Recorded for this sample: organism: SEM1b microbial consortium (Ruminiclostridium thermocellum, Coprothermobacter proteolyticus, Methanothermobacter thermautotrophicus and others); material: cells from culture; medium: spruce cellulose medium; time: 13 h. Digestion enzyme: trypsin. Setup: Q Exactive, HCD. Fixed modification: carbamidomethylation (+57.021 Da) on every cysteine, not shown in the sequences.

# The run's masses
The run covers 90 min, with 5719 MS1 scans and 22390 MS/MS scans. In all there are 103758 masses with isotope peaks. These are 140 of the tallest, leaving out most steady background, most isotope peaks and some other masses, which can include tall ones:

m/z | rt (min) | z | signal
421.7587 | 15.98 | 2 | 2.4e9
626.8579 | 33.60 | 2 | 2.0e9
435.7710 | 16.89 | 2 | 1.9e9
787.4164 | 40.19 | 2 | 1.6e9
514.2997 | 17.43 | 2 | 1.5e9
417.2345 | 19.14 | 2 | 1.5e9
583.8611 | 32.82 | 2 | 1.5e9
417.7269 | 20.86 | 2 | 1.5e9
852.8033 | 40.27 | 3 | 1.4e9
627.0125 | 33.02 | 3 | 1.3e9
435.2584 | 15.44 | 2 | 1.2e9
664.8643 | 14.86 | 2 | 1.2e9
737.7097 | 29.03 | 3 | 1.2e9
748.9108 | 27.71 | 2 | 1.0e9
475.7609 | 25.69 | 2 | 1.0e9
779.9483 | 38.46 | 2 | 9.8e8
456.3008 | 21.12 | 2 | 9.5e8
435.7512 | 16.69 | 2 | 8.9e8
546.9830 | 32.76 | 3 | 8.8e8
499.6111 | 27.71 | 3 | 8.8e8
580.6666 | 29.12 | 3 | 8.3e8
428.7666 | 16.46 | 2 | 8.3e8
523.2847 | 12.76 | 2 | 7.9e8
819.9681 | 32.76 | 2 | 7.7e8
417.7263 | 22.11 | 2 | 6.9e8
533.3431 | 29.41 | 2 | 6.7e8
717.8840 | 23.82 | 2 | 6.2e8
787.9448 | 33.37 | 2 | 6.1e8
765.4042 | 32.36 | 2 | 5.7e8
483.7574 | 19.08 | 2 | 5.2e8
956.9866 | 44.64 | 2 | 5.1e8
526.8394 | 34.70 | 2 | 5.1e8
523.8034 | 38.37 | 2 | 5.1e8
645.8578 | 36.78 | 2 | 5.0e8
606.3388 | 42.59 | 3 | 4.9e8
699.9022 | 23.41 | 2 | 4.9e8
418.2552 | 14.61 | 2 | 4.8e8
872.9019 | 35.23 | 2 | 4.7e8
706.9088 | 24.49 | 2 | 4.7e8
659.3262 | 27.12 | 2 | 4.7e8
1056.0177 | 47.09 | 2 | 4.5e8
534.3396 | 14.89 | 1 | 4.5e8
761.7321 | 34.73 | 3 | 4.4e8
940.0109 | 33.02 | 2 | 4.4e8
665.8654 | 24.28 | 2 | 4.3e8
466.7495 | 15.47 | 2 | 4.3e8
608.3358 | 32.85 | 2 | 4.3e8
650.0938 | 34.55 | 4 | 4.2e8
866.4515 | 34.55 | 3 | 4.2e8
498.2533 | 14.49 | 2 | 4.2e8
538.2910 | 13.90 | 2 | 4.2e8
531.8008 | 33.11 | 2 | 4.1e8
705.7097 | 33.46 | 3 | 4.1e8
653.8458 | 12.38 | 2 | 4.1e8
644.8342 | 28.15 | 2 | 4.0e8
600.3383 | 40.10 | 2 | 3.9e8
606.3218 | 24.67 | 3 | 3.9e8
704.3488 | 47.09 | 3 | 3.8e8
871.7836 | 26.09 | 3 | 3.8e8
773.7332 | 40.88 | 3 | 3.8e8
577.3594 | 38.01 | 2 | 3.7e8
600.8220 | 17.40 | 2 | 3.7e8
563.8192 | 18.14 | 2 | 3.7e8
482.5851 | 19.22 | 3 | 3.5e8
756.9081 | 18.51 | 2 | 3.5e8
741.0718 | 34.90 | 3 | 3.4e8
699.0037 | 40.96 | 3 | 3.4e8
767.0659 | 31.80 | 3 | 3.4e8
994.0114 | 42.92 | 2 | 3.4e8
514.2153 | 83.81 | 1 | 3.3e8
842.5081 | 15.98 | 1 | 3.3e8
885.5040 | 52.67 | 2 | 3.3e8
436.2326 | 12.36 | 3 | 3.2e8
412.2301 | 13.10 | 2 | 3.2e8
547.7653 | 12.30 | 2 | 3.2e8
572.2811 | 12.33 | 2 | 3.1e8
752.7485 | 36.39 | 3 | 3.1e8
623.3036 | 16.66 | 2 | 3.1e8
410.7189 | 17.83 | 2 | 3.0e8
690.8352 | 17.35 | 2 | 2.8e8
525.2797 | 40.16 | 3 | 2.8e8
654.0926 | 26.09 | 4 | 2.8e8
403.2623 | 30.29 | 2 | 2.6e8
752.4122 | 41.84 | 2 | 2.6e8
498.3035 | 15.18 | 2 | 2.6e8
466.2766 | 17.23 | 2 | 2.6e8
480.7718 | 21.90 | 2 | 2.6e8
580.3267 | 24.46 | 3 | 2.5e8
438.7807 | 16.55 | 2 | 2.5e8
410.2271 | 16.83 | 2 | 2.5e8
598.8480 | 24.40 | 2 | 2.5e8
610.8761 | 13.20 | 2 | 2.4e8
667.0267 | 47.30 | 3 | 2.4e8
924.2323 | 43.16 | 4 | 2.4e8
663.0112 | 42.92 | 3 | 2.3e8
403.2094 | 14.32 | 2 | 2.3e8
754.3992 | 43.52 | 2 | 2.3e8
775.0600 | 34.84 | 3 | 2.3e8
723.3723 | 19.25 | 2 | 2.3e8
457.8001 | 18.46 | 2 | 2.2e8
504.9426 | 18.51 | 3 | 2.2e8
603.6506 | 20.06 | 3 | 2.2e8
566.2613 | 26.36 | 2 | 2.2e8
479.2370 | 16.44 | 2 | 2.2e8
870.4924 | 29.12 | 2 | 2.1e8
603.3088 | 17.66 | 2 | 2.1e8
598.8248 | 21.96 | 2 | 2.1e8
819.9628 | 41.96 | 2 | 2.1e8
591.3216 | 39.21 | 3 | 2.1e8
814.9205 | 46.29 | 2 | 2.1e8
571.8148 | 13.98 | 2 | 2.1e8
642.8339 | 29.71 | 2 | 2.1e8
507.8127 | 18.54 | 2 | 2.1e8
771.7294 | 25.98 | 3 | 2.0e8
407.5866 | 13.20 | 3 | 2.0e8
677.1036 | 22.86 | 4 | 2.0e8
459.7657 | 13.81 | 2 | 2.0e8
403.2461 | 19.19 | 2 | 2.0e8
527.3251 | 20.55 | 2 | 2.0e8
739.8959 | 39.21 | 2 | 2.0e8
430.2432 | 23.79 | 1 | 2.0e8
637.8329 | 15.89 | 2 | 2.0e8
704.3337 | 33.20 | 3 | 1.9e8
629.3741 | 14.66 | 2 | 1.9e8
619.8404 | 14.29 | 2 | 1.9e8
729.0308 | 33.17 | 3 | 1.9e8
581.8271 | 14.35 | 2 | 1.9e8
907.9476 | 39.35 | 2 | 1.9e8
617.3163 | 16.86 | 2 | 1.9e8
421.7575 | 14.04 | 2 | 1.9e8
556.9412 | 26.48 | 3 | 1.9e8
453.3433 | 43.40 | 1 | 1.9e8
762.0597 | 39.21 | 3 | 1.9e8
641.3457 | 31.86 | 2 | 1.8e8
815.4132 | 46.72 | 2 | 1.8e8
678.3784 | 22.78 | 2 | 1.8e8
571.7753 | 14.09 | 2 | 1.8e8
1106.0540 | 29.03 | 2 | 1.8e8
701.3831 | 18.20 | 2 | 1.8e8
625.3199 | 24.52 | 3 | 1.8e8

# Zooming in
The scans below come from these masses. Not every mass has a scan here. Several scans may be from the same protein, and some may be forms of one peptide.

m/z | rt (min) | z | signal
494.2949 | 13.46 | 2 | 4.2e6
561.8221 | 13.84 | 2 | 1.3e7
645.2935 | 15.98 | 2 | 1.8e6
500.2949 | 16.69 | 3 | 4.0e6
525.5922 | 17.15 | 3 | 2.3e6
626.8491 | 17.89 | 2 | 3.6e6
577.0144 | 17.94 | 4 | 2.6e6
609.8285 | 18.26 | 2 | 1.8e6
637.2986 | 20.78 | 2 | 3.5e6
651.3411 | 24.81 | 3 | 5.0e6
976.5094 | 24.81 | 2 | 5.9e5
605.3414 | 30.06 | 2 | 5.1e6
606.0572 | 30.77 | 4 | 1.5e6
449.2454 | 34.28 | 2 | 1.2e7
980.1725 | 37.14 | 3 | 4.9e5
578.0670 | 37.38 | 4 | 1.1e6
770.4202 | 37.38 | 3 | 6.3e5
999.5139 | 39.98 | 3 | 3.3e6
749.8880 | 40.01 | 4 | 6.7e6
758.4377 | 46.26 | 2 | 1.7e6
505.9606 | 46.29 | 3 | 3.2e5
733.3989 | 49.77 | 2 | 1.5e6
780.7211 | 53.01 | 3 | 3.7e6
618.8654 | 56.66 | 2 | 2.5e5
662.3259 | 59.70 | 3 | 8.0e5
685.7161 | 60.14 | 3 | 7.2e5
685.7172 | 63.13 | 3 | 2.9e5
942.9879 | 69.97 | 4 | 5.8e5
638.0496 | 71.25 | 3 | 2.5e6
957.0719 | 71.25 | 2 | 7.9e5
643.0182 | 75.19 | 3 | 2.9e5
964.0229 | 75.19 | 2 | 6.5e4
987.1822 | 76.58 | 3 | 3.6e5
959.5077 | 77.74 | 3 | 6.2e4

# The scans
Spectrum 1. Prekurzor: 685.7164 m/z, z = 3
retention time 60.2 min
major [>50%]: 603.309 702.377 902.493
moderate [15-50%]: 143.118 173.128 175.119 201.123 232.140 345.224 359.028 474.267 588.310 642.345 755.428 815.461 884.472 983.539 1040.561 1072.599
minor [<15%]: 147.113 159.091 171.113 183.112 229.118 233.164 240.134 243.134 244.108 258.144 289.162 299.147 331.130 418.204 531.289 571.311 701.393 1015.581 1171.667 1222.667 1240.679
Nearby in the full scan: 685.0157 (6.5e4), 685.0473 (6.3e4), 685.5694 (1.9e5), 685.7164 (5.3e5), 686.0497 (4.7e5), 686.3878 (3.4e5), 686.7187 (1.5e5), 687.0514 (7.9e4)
Explained peaks: internal GI-CO 143.118 | internal GI 171.113 | internal IS-CO 173.128 | y1 175.119 | internal IS-H2O 183.112 | internal IS 201.123 | internal EV 229.118 | y2 232.140 | b2-H2O 240.134 | internal IE 243.134 | b2 258.144 | y3 345.224 | y4 474.267 | b5 571.311 | y5 603.309 | b6 642.345 | y6 702.377 | b7 755.428 | y7 815.461 | b8 884.472 | y8 902.493 | b9 983.539 | y9 1015.581 | b10 1040.561 | y10 1072.599 | y11 1171.667 | b12-H2O 1222.667 | b12 1240.679
Best hit: KEAIEAIEVGISIVEELGR
Probability correct: 0.99
Other candidates: none found

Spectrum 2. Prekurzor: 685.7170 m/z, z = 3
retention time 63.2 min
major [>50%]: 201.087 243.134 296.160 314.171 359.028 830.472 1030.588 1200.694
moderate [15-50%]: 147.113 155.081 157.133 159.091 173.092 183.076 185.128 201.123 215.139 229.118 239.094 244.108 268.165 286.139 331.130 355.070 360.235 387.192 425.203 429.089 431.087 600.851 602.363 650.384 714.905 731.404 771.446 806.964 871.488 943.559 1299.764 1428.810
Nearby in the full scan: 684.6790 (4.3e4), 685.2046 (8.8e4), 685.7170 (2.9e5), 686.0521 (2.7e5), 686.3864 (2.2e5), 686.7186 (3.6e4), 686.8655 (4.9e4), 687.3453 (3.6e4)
Explained peaks: y1 147.113 | internal AI-CO 157.133 | a2 173.092 | b2-H2O 183.076 | internal AI 185.128 | b2 201.087 | internal IS 201.123 | internal IE-CO 215.139 | internal EV 229.118 | internal IE 243.134 | internal EVG 286.139 | b3-H2O 296.160 | b3 314.171 | y3 360.235 | b4-H2O 425.203 | y11++ 600.851 | y5 602.363 | y12++ 650.384 | y13++ 714.905 | y6 731.404 | y14++ 771.446 | y15++ 806.964 | y7 830.472 | y16++ 871.488 | y8 943.559 | y9 1030.588 | y11 1200.694 | y12 1299.764 | y13 1428.810
Best hit: EAIEAIEVGISIVEELGRK
Probability correct: 0.99
Other candidates: none found

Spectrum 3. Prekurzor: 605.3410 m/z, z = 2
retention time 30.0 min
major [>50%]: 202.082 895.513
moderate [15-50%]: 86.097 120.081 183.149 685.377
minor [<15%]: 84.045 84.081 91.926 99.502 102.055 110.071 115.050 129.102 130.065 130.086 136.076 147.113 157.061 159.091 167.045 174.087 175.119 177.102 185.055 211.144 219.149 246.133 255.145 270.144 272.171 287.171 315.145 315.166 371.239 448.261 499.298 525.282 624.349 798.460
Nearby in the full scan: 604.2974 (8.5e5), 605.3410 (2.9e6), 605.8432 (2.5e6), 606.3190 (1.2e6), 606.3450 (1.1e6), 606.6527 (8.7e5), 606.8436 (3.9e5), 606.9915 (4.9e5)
Explained peaks: immonium Q-NH3 84.045 | immonium L/I 86.097 | immonium W 159.091 | a2 174.087 | y1 175.119 | internal IP-CO 183.149 | b2-NH3 185.055 | b2 202.082 | internal IP 211.144 | y2-NH3 255.145 | y2 272.171 | a3 287.171 | internal WQ 315.145 | b3 315.166 | y3 371.239 | y7++ 448.261 | y4 499.298 | internal PLWQ 525.282 | internal PLWQV 624.349 | y5 685.377 | y6 798.460 | y7 895.513
Best hit: SNIPLWQVPR
Probability correct: 0.99
Other candidates: none found

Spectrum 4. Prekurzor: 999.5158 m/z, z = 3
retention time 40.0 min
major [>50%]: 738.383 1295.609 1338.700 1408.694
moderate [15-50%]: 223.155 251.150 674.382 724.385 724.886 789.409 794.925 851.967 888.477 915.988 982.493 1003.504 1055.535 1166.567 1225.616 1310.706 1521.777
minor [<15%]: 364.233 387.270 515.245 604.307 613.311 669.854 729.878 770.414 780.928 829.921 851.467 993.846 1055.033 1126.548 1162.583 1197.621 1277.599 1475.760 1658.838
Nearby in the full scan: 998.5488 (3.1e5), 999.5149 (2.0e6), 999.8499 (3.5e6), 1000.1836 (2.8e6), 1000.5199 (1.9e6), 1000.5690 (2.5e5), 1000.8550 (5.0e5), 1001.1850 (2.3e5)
Explained peaks: y3 387.270 | b5 515.245 | b12-H2O++ 604.307 | b12++ 613.311 | y6 674.382 | b7 770.414 | y7 789.409 | b9 982.493 | parent-NH3+++ 993.846 | b11 1126.548 | a12 1197.621 | b12 1225.616
Best hit: TAENVVRPDGSVVHIIEYDIDTGEVIR
Probability correct: 0.90
Other candidates: none found

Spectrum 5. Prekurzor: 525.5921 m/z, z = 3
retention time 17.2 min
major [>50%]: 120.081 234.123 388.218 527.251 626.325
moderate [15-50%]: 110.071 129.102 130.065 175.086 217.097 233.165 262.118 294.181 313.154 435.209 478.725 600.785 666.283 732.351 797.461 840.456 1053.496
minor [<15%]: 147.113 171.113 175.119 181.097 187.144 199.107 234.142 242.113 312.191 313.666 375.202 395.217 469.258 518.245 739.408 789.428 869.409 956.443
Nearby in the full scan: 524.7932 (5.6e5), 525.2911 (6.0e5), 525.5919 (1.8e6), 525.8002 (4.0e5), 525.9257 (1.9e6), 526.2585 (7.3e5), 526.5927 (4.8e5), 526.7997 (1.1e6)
Explained peaks: immonium H 110.071 | immonium F 120.081 | y1-H2O 129.102 | y1 147.113 | a2 234.123 | y2 234.142 | internal PGS 242.113 | b2 262.118 | b3 375.202 | y4 388.218 | y9++ 435.209 | y10++ 478.725 | y11-H2O++ 518.245 | y11++ 527.251 | y12++ 600.785 | y8 732.351 | y9 869.409 | y10 956.443 | y11 1053.496
Best hit: NFIFPSHGSAEPGSK
Probability correct: 0.99
Other candidates: none found

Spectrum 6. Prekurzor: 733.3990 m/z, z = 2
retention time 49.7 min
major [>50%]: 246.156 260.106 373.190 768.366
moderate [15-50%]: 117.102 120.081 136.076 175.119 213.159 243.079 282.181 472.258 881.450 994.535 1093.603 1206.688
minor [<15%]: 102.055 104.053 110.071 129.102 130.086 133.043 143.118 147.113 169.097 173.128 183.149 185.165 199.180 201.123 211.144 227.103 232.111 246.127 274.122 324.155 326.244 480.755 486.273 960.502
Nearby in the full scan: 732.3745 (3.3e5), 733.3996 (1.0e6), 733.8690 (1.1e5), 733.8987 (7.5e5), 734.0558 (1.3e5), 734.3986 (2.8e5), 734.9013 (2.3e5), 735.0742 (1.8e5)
Explained peaks: immonium F 120.081 | immonium C(cam) 133.043 | immonium Y 136.076 | y1 175.119 | internal LP-CO 183.149 | internal IV-CO 185.165 | internal LP 211.144 | internal IV 213.159 | a2 232.111 | internal CI-CO 246.127 | y2 246.156 | b2 260.106 | internal CI 274.122 | internal IVI 326.244 | b3 373.190 | b4 472.258 | internal CIVI 486.273 | y6 768.366 | y7 881.450 | y8 994.535 | y9 1093.603 | y10 1206.688
Best hit: VCIVILPYFDAR
Probability correct: 0.99
Other candidates: none found

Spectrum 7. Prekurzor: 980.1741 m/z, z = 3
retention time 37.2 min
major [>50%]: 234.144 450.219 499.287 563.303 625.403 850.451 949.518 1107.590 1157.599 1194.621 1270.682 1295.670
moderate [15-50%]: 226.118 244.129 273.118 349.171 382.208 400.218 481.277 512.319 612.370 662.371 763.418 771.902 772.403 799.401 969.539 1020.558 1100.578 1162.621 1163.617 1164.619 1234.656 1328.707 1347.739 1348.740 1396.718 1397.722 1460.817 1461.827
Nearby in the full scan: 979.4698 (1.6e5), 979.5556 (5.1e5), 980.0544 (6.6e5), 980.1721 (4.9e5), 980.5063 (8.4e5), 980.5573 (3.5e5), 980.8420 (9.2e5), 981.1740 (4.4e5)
Explained peaks: y2 234.144 | internal GNT 273.118 | y3 349.171 | y4 450.219 | b5 512.319 | y5 563.303 | b6 625.403 | y6 662.371 | y7 763.418 | b16++ 771.902 | b16++ isotope 772.403 | y8 850.451 | y9 949.518 | b10 969.539 | y10 1020.558 | b11 1100.578 | y11 1107.590 | b12 1157.599 | y12 1194.621 | b13 1270.682 | y13 1295.670 | y14 1396.718 | y14 isotope 1397.722
Best hit: KGVNLLGTGEMGIGNTTTSSAVSTVLTDSK
Probability correct: 0.99
Other candidates: none found

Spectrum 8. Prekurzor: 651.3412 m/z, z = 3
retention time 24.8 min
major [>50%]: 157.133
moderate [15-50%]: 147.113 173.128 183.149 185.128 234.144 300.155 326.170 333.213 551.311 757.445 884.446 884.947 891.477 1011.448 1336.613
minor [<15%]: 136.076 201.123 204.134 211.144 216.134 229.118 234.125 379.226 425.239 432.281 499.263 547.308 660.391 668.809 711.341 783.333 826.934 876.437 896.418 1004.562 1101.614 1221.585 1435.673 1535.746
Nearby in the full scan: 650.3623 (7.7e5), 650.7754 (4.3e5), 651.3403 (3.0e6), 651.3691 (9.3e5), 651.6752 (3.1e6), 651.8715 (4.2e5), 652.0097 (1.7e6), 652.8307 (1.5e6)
Explained peaks: y1 147.113 | a2 157.133 | internal PI-CO 183.149 | b2 185.128 | internal ID-CO 201.123 | internal PI 211.144 | y2-H2O 216.134 | internal ID 229.118 | y2 234.144 | b3 300.155 | internal DPI 326.170 | y3 333.213 | y7++ 379.226 | internal PIDV 425.239 | y4 432.281 | internal DLNR 499.263 | y5 547.308 | y6 660.391 | y7 757.445 | y15++ 826.934 | y16++ 884.446 | y16++ isotope 884.947
Best hit: AIDLNRPDANDPIDVVSK
Probability correct: 0.99
Other candidates: none found

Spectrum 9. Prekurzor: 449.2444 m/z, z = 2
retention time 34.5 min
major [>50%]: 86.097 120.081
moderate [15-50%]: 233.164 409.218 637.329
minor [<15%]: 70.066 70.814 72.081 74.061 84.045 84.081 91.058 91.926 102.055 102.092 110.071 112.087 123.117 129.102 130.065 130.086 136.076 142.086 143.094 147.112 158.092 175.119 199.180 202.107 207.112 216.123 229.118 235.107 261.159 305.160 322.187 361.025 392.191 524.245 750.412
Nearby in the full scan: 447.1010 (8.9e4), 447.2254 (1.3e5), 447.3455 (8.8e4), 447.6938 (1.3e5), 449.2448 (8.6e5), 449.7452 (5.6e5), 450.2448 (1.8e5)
Explained peaks: immonium L/I 86.097 | immonium R-NH3 112.087 | immonium F 120.081 | y1-NH3 158.092 | y1 175.119 | internal SF-CO 207.112 | internal LD 229.118 | a2 233.164 | internal SF 235.107 | b2 261.159 | y2-NH3 305.160 | y2 322.187 | y3-NH3 392.191 | y3 409.218 | y4 524.245 | y5 637.329 | y6 750.412
Best hit: FLLDSFR
Probability correct: 0.99
Other candidates: none found

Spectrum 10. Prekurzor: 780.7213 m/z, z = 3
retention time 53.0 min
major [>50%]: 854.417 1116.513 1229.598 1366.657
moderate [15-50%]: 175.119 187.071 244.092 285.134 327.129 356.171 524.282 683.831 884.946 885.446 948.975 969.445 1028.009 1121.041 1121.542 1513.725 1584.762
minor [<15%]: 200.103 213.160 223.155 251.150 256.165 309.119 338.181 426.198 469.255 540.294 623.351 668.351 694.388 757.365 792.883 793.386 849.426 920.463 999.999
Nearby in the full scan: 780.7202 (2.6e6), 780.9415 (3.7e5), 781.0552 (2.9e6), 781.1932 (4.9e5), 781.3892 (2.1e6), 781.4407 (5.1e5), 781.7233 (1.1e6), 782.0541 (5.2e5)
Explained peaks: y1 175.119 | internal GE 187.071 | internal GAA 200.103 | internal HI-CO 223.155 | internal GEG 244.092 | internal HI 251.150 | internal AAL 256.165 | internal FH 285.134 | y2 338.181 | internal AFH 356.171 | b5-H2O 426.198 | internal LAFH 469.255 | y4 524.282 | y5 623.351 | y11++ 683.831 | y6 694.388 | y12++ 757.365 | y13++ 792.883 | y13++ isotope 793.386 | y14++ 849.426 | y7 854.417 | y15++ 884.946 | y15++ isotope 885.446 | y16++ 920.463 | y17++ 948.975 | y8 969.445 | y19++ 1028.009 | y9 1116.513 | y21++ 1121.041 | y21++ isotope 1121.542 | y10 1229.598 | y11 1366.657 | y12 1513.725 | y13 1584.762
Best hit: VGEGTGAALAFHIFDCAVSVYR
Probability correct: 0.99
Other candidates: none found

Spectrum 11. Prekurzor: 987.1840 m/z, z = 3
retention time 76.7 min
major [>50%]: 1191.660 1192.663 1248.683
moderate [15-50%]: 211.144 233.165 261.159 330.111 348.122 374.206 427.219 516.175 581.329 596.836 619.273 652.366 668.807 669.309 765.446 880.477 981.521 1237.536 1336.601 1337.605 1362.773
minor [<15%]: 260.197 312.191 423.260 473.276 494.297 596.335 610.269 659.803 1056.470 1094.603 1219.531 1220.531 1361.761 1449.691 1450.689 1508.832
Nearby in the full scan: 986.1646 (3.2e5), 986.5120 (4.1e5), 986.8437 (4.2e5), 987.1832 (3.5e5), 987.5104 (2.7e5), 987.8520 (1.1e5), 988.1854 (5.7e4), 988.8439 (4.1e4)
Explained peaks: internal PL 211.144 | internal IF-CO 233.165 | y2 260.197 | internal IF 261.159 | internal PLT 312.191 | internal PLY 374.206 | y3 423.260 | internal PLTD 427.219 | internal PLYV 473.276 | y4 494.297 | b5-H2O 516.175 | y5 581.329 | y11++ 596.335 | y11++ isotope 596.836 | b11-H2O++ 610.269 | b11++ 619.273 | y6 652.366 | b12-H2O++ 659.803 | b12++ 668.807 | b12++ isotope 669.309 | y7 765.446 | y8 880.477 | y9 981.521 | b10-H2O 1056.470 | y10 1094.603 | y11 1191.660 | y11 isotope 1192.663 | b11-H2O 1219.531 | b11-H2O isotope 1220.531 | b11 1237.536 | y12 1248.683 | b12 1336.601 | b12 isotope 1337.605 | y13 1361.761 | y13 isotope 1362.773 | b13 1449.691 | b13 isotope 1450.689 | y14 1508.832
Best hit: EAMSDSDKPLYVIFLGPLTDLASAYLK at M+2
Probability correct: 0.99
Other candidates: none found

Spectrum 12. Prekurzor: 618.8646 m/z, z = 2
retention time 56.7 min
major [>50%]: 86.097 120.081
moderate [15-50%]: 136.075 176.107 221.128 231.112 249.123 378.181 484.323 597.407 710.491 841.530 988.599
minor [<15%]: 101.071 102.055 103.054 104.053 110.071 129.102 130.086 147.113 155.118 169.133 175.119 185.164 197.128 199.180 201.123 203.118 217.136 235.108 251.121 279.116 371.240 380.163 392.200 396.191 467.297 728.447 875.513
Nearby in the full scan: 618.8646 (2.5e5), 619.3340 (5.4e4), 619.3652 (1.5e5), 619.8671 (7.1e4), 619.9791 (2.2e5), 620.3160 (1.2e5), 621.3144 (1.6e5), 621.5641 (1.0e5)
Explained peaks: immonium L/I 86.097 | immonium M 104.053 | immonium F 120.081 | internal PV-CO 169.133 | internal PV 197.128 | a2 221.128 | b2-H2O 231.112 | b2 249.123 | internal FM-CO 251.121 | internal FM 279.116 | b3-H2O 378.181 | internal TFM 380.163 | internal FMI 392.200 | b3 396.191 | y4-NH3 467.297 | y4 484.323 | y5 597.407 | y6 710.491 | y7 841.530 | y8 988.599
Best hit: FTFMILPVRI
Probability correct: 0.99
Other candidates: none found

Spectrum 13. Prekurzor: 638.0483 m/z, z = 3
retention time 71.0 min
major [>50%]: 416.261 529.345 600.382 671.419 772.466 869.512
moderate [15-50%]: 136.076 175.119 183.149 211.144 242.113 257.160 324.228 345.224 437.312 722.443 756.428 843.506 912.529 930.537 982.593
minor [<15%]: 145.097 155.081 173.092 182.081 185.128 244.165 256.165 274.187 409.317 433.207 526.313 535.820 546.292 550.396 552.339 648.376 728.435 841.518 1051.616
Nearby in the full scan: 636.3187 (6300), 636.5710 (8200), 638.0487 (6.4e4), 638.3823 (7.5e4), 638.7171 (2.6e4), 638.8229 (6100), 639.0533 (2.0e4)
Explained peaks: internal AT-CO 145.097 | internal AT-H2O 155.081 | internal AT 173.092 | y1 175.119 | a2 183.149 | internal AL 185.128 | b2 211.144 | internal AAL 256.165 | y2-NH3 257.160 | y2 274.187 | b3 324.228 | y3 345.224 | a4 409.317 | y4 416.261 | internal IDGF 433.207 | b4 437.312 | y5 529.345 | b5 550.396 | internal PILID 552.339 | y6 600.382 | y7 671.419 | b7 722.443 | y8 772.466 | a8 841.518 | y9 843.506 | b8 869.512 | y10-H2O 912.529 | y10 930.537 | b9 982.593 | b10-H2O 1051.616
Best hit: IPILIDGFISATAALAAVR
Probability correct: 0.99
Other candidates: none found

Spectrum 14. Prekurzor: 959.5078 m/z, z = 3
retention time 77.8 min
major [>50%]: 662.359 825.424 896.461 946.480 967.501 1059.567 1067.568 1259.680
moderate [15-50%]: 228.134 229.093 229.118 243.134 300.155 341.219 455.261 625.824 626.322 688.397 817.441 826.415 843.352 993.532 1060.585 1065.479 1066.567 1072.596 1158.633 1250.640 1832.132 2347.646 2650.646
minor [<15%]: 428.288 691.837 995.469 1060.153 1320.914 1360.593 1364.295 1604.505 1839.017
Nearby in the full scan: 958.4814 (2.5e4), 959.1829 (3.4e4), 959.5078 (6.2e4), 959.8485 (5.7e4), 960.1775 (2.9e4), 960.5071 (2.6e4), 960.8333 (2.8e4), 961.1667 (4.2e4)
Explained peaks: no assignments
Best hit: not identified

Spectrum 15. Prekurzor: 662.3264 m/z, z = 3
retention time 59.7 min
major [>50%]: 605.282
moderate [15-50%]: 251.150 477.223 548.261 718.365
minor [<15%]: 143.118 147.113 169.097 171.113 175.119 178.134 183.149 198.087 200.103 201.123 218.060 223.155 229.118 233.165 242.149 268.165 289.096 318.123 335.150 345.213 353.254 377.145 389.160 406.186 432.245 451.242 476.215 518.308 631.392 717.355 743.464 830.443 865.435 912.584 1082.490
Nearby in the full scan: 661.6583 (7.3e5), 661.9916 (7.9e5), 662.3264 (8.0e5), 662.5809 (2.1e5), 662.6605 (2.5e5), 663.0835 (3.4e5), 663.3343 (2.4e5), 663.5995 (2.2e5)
Explained peaks: internal GL-CO 143.118 | internal GL 171.113 | y1 175.119 | internal GAA 200.103 | internal DI-CO 201.123 | internal GC 218.060 | internal DI 229.118 | internal IAG 242.149 | internal AGC 289.096 | y2-NH3 318.123 | y2 335.150 | internal GGFD 377.145 | y3-NH3 389.160 | y3 406.186 | b5 476.215 | y4 477.223 | y5 548.261 | y6 605.282 | b8 717.355 | y7 718.365 | b9 830.443 | y8 865.435 | y10 1082.490
Best hit: VGGFDIAGLAGCFIGAAACR at M+2
Probability correct: 0.99
Other candidates: none found

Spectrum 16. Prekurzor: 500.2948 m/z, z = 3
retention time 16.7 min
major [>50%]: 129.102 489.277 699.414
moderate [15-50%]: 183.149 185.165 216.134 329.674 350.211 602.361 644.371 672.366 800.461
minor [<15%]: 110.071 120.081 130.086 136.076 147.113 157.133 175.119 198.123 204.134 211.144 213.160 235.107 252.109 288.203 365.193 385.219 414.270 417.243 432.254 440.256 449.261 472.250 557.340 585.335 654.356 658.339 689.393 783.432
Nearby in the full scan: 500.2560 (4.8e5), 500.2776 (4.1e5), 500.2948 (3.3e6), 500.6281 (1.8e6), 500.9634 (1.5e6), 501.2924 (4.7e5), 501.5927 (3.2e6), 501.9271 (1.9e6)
Explained peaks: y1 175.119 | internal PL-CO 183.149 | internal SK-H2O 198.123 | internal PL 211.144 | internal SK 216.134 | y7++ 350.211 | b3 385.219 | y4 432.254 | b8-H2O++ 440.256 | b8++ 449.261 | b4 472.250 | y5 489.277 | a5 557.340 | b5 585.335 | y6 602.361 | a6 644.371 | b6-H2O 654.356 | b6 672.366 | y7 699.414 | b7-NH3 783.432 | b7 800.461
Best hit: RLDSLSKPLGSLGR
Probability correct: 0.99
Other candidates: none found

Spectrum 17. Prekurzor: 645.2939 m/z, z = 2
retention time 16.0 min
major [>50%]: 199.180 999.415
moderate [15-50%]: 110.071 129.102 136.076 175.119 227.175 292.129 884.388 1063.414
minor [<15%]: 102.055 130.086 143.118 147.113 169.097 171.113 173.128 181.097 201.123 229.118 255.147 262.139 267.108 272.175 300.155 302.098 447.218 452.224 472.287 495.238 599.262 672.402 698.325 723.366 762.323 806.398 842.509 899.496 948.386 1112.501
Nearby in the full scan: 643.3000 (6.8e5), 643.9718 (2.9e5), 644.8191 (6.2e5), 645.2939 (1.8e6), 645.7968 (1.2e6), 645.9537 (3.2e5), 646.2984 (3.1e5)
Explained peaks: immonium E 102.055 | immonium Y 136.076 | y1 175.119 | a2 199.180 | internal ID-CO 201.123 | b2 227.175 | internal ID 229.118 | internal DGE 302.098 | y3 452.224 | y4 599.262 | y5-CH4SO 698.325 | y5 762.323 | y7-CH4SO 884.388 | y7 948.386 | y8-CH4SO 999.415 | y8 1063.414 | y9-CH4SO 1112.501
Best hit: LIDGEYM(+15.99)NYR
Probability correct: 0.99
Other candidates: none found

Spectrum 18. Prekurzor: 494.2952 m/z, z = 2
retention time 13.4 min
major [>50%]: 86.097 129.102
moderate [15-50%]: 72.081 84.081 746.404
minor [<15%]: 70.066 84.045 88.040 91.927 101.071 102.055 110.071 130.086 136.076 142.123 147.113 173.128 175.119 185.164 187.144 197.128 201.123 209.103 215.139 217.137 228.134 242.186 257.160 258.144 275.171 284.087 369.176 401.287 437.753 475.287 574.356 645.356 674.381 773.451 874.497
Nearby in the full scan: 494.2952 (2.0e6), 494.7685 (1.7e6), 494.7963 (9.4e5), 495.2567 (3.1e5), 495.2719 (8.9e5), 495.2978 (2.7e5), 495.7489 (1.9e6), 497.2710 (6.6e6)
Explained peaks: immonium V 72.081 | immonium Q-NH3 84.045 | immonium K-NH3 84.081 | immonium L/I 86.097 | immonium Q 101.071 | y1-H2O 129.102 | y1-NH3 130.086 | y1 147.113 | a2 187.144 | b2-H2O 197.128 | y4-NH3++ 201.123 | b2 215.139 | internal VQ 228.134 | y2-H2O 242.186 | y8++ 437.753 | y6 674.381 | y7 773.451 | y8 874.497
Best hit: ITVQQSALK
Probability correct: 0.99
Other candidates: none found

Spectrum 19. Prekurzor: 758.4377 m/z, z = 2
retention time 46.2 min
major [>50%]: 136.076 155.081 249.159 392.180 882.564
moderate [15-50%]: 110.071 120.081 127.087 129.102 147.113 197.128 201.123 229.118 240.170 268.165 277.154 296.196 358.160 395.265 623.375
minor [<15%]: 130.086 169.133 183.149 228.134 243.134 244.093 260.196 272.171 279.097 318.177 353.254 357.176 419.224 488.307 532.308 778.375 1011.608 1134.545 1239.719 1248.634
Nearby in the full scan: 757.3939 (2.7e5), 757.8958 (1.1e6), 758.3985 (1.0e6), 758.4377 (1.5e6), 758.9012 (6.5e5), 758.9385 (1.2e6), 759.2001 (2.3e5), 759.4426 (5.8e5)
Explained peaks: y1-H2O 129.102 | y1-NH3 130.086 | immonium Y 136.076 | y1 147.113 | a2 249.159 | y2 260.196 | b2 277.154 | internal PVV 296.196 | internal DLE 358.160 | b3 392.180 | internal PVVV 395.265 | y4 488.307 | internal PVVVVE 623.375 | y8 882.564 | y9 1011.608 | y11 1239.719
Best hit: LYDLEPVVVVELK
Probability correct: 0.99
Other candidates: none found

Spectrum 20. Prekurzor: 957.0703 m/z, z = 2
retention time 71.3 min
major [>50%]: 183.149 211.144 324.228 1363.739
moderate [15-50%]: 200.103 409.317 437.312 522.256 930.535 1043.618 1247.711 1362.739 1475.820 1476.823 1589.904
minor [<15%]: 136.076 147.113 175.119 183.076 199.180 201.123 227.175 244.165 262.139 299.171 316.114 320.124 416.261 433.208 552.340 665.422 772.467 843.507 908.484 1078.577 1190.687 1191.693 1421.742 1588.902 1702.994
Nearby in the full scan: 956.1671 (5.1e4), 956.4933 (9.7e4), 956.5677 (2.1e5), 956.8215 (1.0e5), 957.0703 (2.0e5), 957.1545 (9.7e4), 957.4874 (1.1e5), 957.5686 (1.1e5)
Explained peaks: y1 175.119 | a2 183.149 | internal IL-CO 199.180 | internal IS 201.123 | b2 211.144 | internal IL 227.175 | internal DGF 320.124 | b3 324.228 | a4 409.317 | y4 416.261 | internal IDGF 433.208 | b4 437.312 | internal PILID 552.340 | b6 665.422 | y8 772.467 | y9 843.507 | y10 930.535 | y11 1043.618 | y12 1190.687 | y12 isotope 1191.693 | y13 1247.711 | y14 1362.739 | y14 isotope 1363.739 | y15 1475.820 | y15 isotope 1476.823 | y16 1588.902 | y16 isotope 1589.904
Best hit: IPILIDGFISATAALAAVR at M+1
Probability correct: 0.99
Other candidates: none found

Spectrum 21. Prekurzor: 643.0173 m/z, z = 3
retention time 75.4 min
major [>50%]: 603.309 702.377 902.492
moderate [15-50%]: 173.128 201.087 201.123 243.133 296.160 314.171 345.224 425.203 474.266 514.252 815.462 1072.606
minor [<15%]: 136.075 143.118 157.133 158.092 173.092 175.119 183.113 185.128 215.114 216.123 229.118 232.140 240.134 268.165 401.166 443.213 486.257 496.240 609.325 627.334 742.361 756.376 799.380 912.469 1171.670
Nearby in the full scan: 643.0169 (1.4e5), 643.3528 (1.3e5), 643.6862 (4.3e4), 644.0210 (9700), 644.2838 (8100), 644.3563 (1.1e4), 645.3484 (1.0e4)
Against scan 1, this peptide measures about 128.10 Da lighter. Recurring here: scan 1's y3, y4, y5, y6, y7, y8, y10 and y11. Shifted by that mass: scan 1's b5 to 443.213 (b4 here), b6 to 514.252 (b5 here), b7 to 627.334 (b6 here), b8 to 756.376 (b7 here), b10 to 912.469 (b9 here).
Explained peaks: internal AI-CO 157.133 | y1-NH3 158.092 | a2 173.092 | internal IS-CO 173.128 | y1 175.119 | internal IS-H2O 183.113 | internal AI 185.128 | b2 201.087 | internal IS 201.123 | y2-NH3 215.114 | internal EV 229.118 | y2 232.140 | internal IE 243.133 | b3-H2O 296.160 | b3 314.171 | y3 345.224 | b4-H2O 425.203 | b4 443.213 | y4 474.266 | a5 486.257 | b5-H2O 496.240 | b5 514.252 | y5 603.309 | b6-H2O 609.325 | b6 627.334 | y6 702.377 | b7 756.376 | y7 815.462 | y8 902.492 | b9 912.469 | y10 1072.606 | y11 1171.670
Best hit: EAIEAIEVGISIVEELGR
Probability correct: 0.99
Other candidates: none found

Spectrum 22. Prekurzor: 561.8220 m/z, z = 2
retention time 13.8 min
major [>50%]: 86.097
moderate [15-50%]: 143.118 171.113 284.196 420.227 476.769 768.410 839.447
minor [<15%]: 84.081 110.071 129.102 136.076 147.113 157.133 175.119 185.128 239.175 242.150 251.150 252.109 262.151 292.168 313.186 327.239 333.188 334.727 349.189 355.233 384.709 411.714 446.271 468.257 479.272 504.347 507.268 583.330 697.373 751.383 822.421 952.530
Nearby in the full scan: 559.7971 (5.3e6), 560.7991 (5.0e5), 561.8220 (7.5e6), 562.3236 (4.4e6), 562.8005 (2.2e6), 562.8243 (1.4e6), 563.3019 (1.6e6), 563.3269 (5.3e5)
Explained peaks: immonium L/I 86.097 | immonium H 110.071 | a2 143.118 | internal IA-CO 157.133 | b2 171.113 | y1 175.119 | internal IA 185.128 | internal HL 251.150 | internal NH 252.109 | y2 262.151 | b3 284.196 | y5++ 292.168 | a4 327.239 | y3 333.188 | y6++ 349.189 | b4 355.233 | y7++ 384.709 | y8-NH3++ 411.714 | y8++ 420.227 | y4 446.271 | y9-NH3++ 468.257 | y9++ 476.769 | y5 583.330 | y6 697.373 | y7-NH3 751.383 | y7 768.410 | y8-NH3 822.421 | y8 839.447 | y9 952.530
Best hit: GLIAANHLASR
Probability correct: 0.99
Other candidates: none found

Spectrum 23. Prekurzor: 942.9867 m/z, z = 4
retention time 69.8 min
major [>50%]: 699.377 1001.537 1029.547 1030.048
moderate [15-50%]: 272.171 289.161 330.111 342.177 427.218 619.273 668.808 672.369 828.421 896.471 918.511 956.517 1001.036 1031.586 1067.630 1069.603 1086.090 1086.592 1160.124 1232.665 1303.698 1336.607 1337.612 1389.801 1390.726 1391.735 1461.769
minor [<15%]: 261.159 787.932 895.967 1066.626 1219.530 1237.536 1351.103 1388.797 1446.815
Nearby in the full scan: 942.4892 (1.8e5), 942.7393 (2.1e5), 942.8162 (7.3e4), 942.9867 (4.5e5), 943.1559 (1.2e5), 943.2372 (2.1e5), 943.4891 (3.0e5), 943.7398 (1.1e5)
Explained peaks: internal IF 261.159 | y2 289.161 | internal PLTD 427.218 | b11++ 619.273 | b12++ 668.808 | y6 699.377 | y14++ 787.932 | y7 828.421 | y16++ 895.967 | y16++ isotope 896.471 | y8 956.517 | y18++ 1001.036 | y18++ isotope 1001.537 | y19++ 1029.547 | y19++ isotope 1030.048 | y9 1069.603 | y20++ 1086.090 | y20++ isotope 1086.592 | b11-H2O 1219.530 | y10 1232.665 | b11 1237.536 | y11 1303.698 | b12 1336.607 | b12 isotope 1337.612 | y12 1390.726 | y12 isotope 1391.735 | y13 1461.769
Best hit: EAMSDSDKPLYVIFLGPLTDLASAYLKEPAIENR at M+2
Probability correct: 0.90
Other candidates: none found

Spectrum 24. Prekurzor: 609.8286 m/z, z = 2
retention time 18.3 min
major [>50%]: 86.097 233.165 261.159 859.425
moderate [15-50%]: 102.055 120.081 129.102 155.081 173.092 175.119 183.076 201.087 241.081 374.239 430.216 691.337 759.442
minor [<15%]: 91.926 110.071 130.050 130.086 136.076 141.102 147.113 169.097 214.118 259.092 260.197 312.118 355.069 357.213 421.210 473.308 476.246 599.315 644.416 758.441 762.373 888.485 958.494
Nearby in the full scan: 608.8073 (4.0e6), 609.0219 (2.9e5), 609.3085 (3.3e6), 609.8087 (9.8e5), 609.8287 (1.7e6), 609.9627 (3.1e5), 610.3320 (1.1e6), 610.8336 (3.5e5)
Explained peaks: immonium L/I 86.097 | immonium F 120.081 | internal PA-CO 141.102 | internal PA 169.097 | y1 175.119 | a2 233.165 | b2 261.159 | y8-H2O++ 421.210 | y8++ 430.216 | y4 476.246 | y6 691.337 | y7 762.373 | y8 859.425 | y9 958.494
Best hit: IFVPASQVSDR
Probability correct: 0.99
Other candidates: none found

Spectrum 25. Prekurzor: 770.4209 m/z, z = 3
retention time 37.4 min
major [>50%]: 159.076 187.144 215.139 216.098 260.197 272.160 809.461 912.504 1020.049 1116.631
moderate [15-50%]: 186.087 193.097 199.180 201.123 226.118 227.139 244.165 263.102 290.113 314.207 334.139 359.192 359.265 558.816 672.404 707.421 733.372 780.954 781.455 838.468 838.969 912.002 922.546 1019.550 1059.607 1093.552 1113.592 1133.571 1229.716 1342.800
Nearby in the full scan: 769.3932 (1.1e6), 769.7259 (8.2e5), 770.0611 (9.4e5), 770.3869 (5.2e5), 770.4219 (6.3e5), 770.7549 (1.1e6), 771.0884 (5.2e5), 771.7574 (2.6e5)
Explained peaks: b2 159.076 | internal NA 186.087 | internal LS 201.123 | internal SQ 216.098 | y4++ 244.165 | y2 260.197 | internal FD 263.102 | b3 272.160 | internal DFA 334.139 | b4 359.192 | y3 359.265 | y10++ 558.816 | y6 672.404 | y13++ 707.421 | y14++ 780.954 | y14++ isotope 781.455 | y7 809.461 | y15++ 838.468 | y15++ isotope 838.969 | y16++ 912.002 | y16++ isotope 912.504 | y8 922.546 | y18++ 1019.550 | y18++ isotope 1020.049 | y9 1059.607 | y10 1116.631 | y11 1229.716 | y12 1342.800
Best hit: SALSQFDFALLGHIHNAQVIK
Probability correct: 0.99
Other candidates: none found

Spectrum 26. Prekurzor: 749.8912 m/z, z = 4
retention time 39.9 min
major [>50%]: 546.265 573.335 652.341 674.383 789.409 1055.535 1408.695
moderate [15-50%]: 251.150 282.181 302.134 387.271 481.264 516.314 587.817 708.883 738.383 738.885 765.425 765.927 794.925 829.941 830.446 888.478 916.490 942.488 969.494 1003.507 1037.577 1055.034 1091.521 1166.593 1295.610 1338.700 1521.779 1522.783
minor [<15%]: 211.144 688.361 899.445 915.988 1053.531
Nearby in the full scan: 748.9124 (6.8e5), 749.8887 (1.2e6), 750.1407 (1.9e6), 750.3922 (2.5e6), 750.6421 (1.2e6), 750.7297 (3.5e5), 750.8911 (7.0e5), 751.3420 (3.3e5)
The same neutral mass as scan 4, at another charge and at about the same time. Recurring here: scan 4's y3, y6 and y7.
Explained peaks: b3 302.134 | y3 387.271 | y4 516.314 | y5 573.335 | y6 674.383 | y7 789.409
Best hit: TAENVVRPDGSVVHIIEYDIDTGEVIR
Probability correct: 0.60
Other candidates: none found

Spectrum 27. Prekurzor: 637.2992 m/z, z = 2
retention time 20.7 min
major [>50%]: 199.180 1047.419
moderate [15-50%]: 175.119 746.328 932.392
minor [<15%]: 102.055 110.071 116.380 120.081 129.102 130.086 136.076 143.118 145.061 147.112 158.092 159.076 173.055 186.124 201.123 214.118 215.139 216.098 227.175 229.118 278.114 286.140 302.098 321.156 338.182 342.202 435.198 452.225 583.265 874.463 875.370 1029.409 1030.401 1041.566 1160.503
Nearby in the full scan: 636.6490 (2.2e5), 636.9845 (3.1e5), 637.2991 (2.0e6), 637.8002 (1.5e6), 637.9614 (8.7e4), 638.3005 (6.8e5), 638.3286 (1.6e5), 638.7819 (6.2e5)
Relative to scan 17, the neutral mass is about 15.99 Da lighter. Shared peaks include that scan's b2, y1 and y3. Moved by the same mass: scan 17's y4 to 583.265, y5 to 746.328, y7 to 932.392, y8 to 1047.419.
Explained peaks: immonium E 102.055 | immonium Y 136.076 | internal DG-CO 145.061 | y1-NH3 158.092 | internal DG 173.055 | y1 175.119 | a2 199.180 | internal ID-CO 201.123 | b2 227.175 | internal ID 229.118 | internal NY 278.114 | internal IDG 286.140 | internal DGE 302.098 | y2-NH3 321.156 | y2 338.182 | b3 342.202 | y3-NH3 435.198 | y3 452.225 | y4 583.265 | y5 746.328 | y6 875.370 | y7 932.392 | y8-H2O 1029.409 | y8-NH3 1030.401 | y8 1047.419 | y9 1160.503
Best hit: LIDGEYMNYR
Probability correct: 0.99
Other candidates: none found

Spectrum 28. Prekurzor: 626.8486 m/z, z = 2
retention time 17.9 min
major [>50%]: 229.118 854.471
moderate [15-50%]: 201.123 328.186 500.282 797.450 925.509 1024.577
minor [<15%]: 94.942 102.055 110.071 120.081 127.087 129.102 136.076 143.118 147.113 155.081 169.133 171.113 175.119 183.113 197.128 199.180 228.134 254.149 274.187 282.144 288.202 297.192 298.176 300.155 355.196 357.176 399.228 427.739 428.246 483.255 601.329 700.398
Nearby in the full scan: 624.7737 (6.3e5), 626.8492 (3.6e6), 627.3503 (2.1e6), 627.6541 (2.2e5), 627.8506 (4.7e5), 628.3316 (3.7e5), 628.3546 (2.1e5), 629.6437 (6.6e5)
Explained peaks: immonium E 102.055 | internal GP-CO 127.087 | internal VA-CO 143.118 | internal GP 155.081 | internal PV-CO 169.133 | internal VA 171.113 | y1 175.119 | internal PV 197.128 | a2 201.123 | internal VAG 228.134 | b2 229.118 | internal GPV 254.149 | y2 274.187 | internal EVA-H2O 282.144 | internal PVT 298.176 | internal EVA 300.155 | b3 328.186 | internal GPVT 355.196 | internal EVAG 357.176 | y8++ 427.739 | y4-NH3 483.255 | y4 500.282 | y5 601.329 | y6 700.398 | y7 797.450 | y8 854.471 | y9 925.509 | y10 1024.577
Best hit: VEVAGPVTPEVR
Probability correct: 0.99
Other candidates: none found

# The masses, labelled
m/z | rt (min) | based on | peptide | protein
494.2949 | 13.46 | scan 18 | ITVQQSALK | dnaN
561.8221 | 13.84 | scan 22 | GLIAANHLASR | ugl
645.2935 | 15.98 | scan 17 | LIDGEYM(+15.99)NYR | dnaN
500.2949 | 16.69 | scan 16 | RLDSLSKPLGSLGR | cobT
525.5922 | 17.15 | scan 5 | NFIFPSHGSAEPGSK | cobT
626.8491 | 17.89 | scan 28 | VEVAGPVTPEVR | Exonuclease SbcD (B5Y7X6)
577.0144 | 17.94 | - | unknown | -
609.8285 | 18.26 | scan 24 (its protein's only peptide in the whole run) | IFVPASQVSDR | ispH (rests on one peptide)
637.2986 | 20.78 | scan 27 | LIDGEYMNYR | dnaN
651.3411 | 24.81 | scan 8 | AIDLNRPDANDPIDVVSK | cobT
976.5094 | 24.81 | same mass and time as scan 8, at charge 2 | AIDLNRPDANDPIDVVSK | cobT
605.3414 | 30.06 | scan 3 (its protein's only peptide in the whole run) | SNIPLWQVPR | Inosine/uridine-preferring nucleoside hydrolase domain-containing protein (L7VUM7) (rests on one peptide)
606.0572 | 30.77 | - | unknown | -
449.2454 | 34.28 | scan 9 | FLLDSFR | dnaN
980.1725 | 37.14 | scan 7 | KGVNLLGTGEMGIGNTTTSSAVSTVLTDSK | cobT
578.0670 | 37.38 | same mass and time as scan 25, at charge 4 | SALSQFDFALLGHIHNAQVIK | Exonuclease SbcD (B5Y7X6)
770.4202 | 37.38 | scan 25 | SALSQFDFALLGHIHNAQVIK | Exonuclease SbcD (B5Y7X6)
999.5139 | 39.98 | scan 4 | TAENVVRPDGSVVHIIEYDIDTGEVIR | ugl
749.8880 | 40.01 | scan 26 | TAENVVRPDGSVVHIIEYDIDTGEVIR (uncertain) | ugl, if the peptide is right
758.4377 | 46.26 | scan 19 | LYDLEPVVVVELK | Exonuclease SbcD (B5Y7X6)
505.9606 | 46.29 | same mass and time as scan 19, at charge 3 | LYDLEPVVVVELK | Exonuclease SbcD (B5Y7X6)
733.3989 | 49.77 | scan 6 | VCIVILPYFDAR | Exonuclease SbcD (B5Y7X6)
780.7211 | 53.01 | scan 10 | VGEGTGAALAFHIFDCAVSVYR | cobT
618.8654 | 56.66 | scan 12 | FTFMILPVRI | dnaN
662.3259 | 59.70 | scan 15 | VGGFDIAGLAGCFIGAAACR at M+2 | cobT
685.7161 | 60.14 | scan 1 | KEAIEAIEVGISIVEELGR | cobT
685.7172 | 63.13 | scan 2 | EAIEAIEVGISIVEELGRK | cobT
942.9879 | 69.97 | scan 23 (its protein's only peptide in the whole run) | EAMSDSDKPLYVIFLGPLTDLASAYLKEPAIENR at M+2 | Inosine/uridine-preferring nucleoside hydrolase domain-containing protein (L7VUM7) (rests on one peptide)
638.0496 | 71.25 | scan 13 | IPILIDGFISATAALAAVR | cobT
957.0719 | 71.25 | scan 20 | IPILIDGFISATAALAAVR at M+1 | cobT
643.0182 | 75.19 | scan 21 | EAIEAIEVGISIVEELGR | cobT
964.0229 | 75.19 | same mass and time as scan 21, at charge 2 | EAIEAIEVGISIVEELGR | cobT
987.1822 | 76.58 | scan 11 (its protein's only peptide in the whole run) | EAMSDSDKPLYVIFLGPLTDLASAYLK at M+2 | Inosine/uridine-preferring nucleoside hydrolase domain-containing protein (L7VUM7) (rests on one peptide)
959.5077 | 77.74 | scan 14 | unknown | -

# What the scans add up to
- Scans 1, 2, 5, 7, 8, 10, 13, 15, 16, 20 and 21: 10 peptides of Nicotinate-nucleotide--dimethylbenzimidazole phosphoribosyltransferase (cobT, A3DF00, Acetivibrio thermocellus). These scans cover residues 23-36, 144-192, 218-274, 281-295 and 313-334 of its 351 residues.
- Scans 3, 11 and 23: 3 peptides of Inosine/uridine-preferring nucleoside hydrolase domain-containing protein (Cst_c23330, L7VUM7, Thermoclostridium stercorarium). These scans cover residues 107-140 and 173-182 of its 296 residues.
- Scans 4 and 22: 2 peptides of Unsaturated glucuronyl hydrolase Ugl (ugl, L7VRN9, Thermoclostridium stercorarium). These scans cover residues 128-138 and 192-218 of its 379 residues. Scan 26 may belong here too.
- Scans 6, 19, 25 and 28: 4 peptides of Exonuclease SbcD (COPRO5265_0515, B5Y7X6, Coprothermobacter proteolyticus). These scans cover residues 122-133, 197-217, 272-283 and 308-320 of its 381 residues.
- Scans 9, 12, 17, 18 and 27: 4 peptides of Beta sliding clamp (dnaN, L7VNB5, Thermoclostridium stercorarium). These scans cover residues 126-134, 233-242, 320-326 and 354-363 of its 363 residues.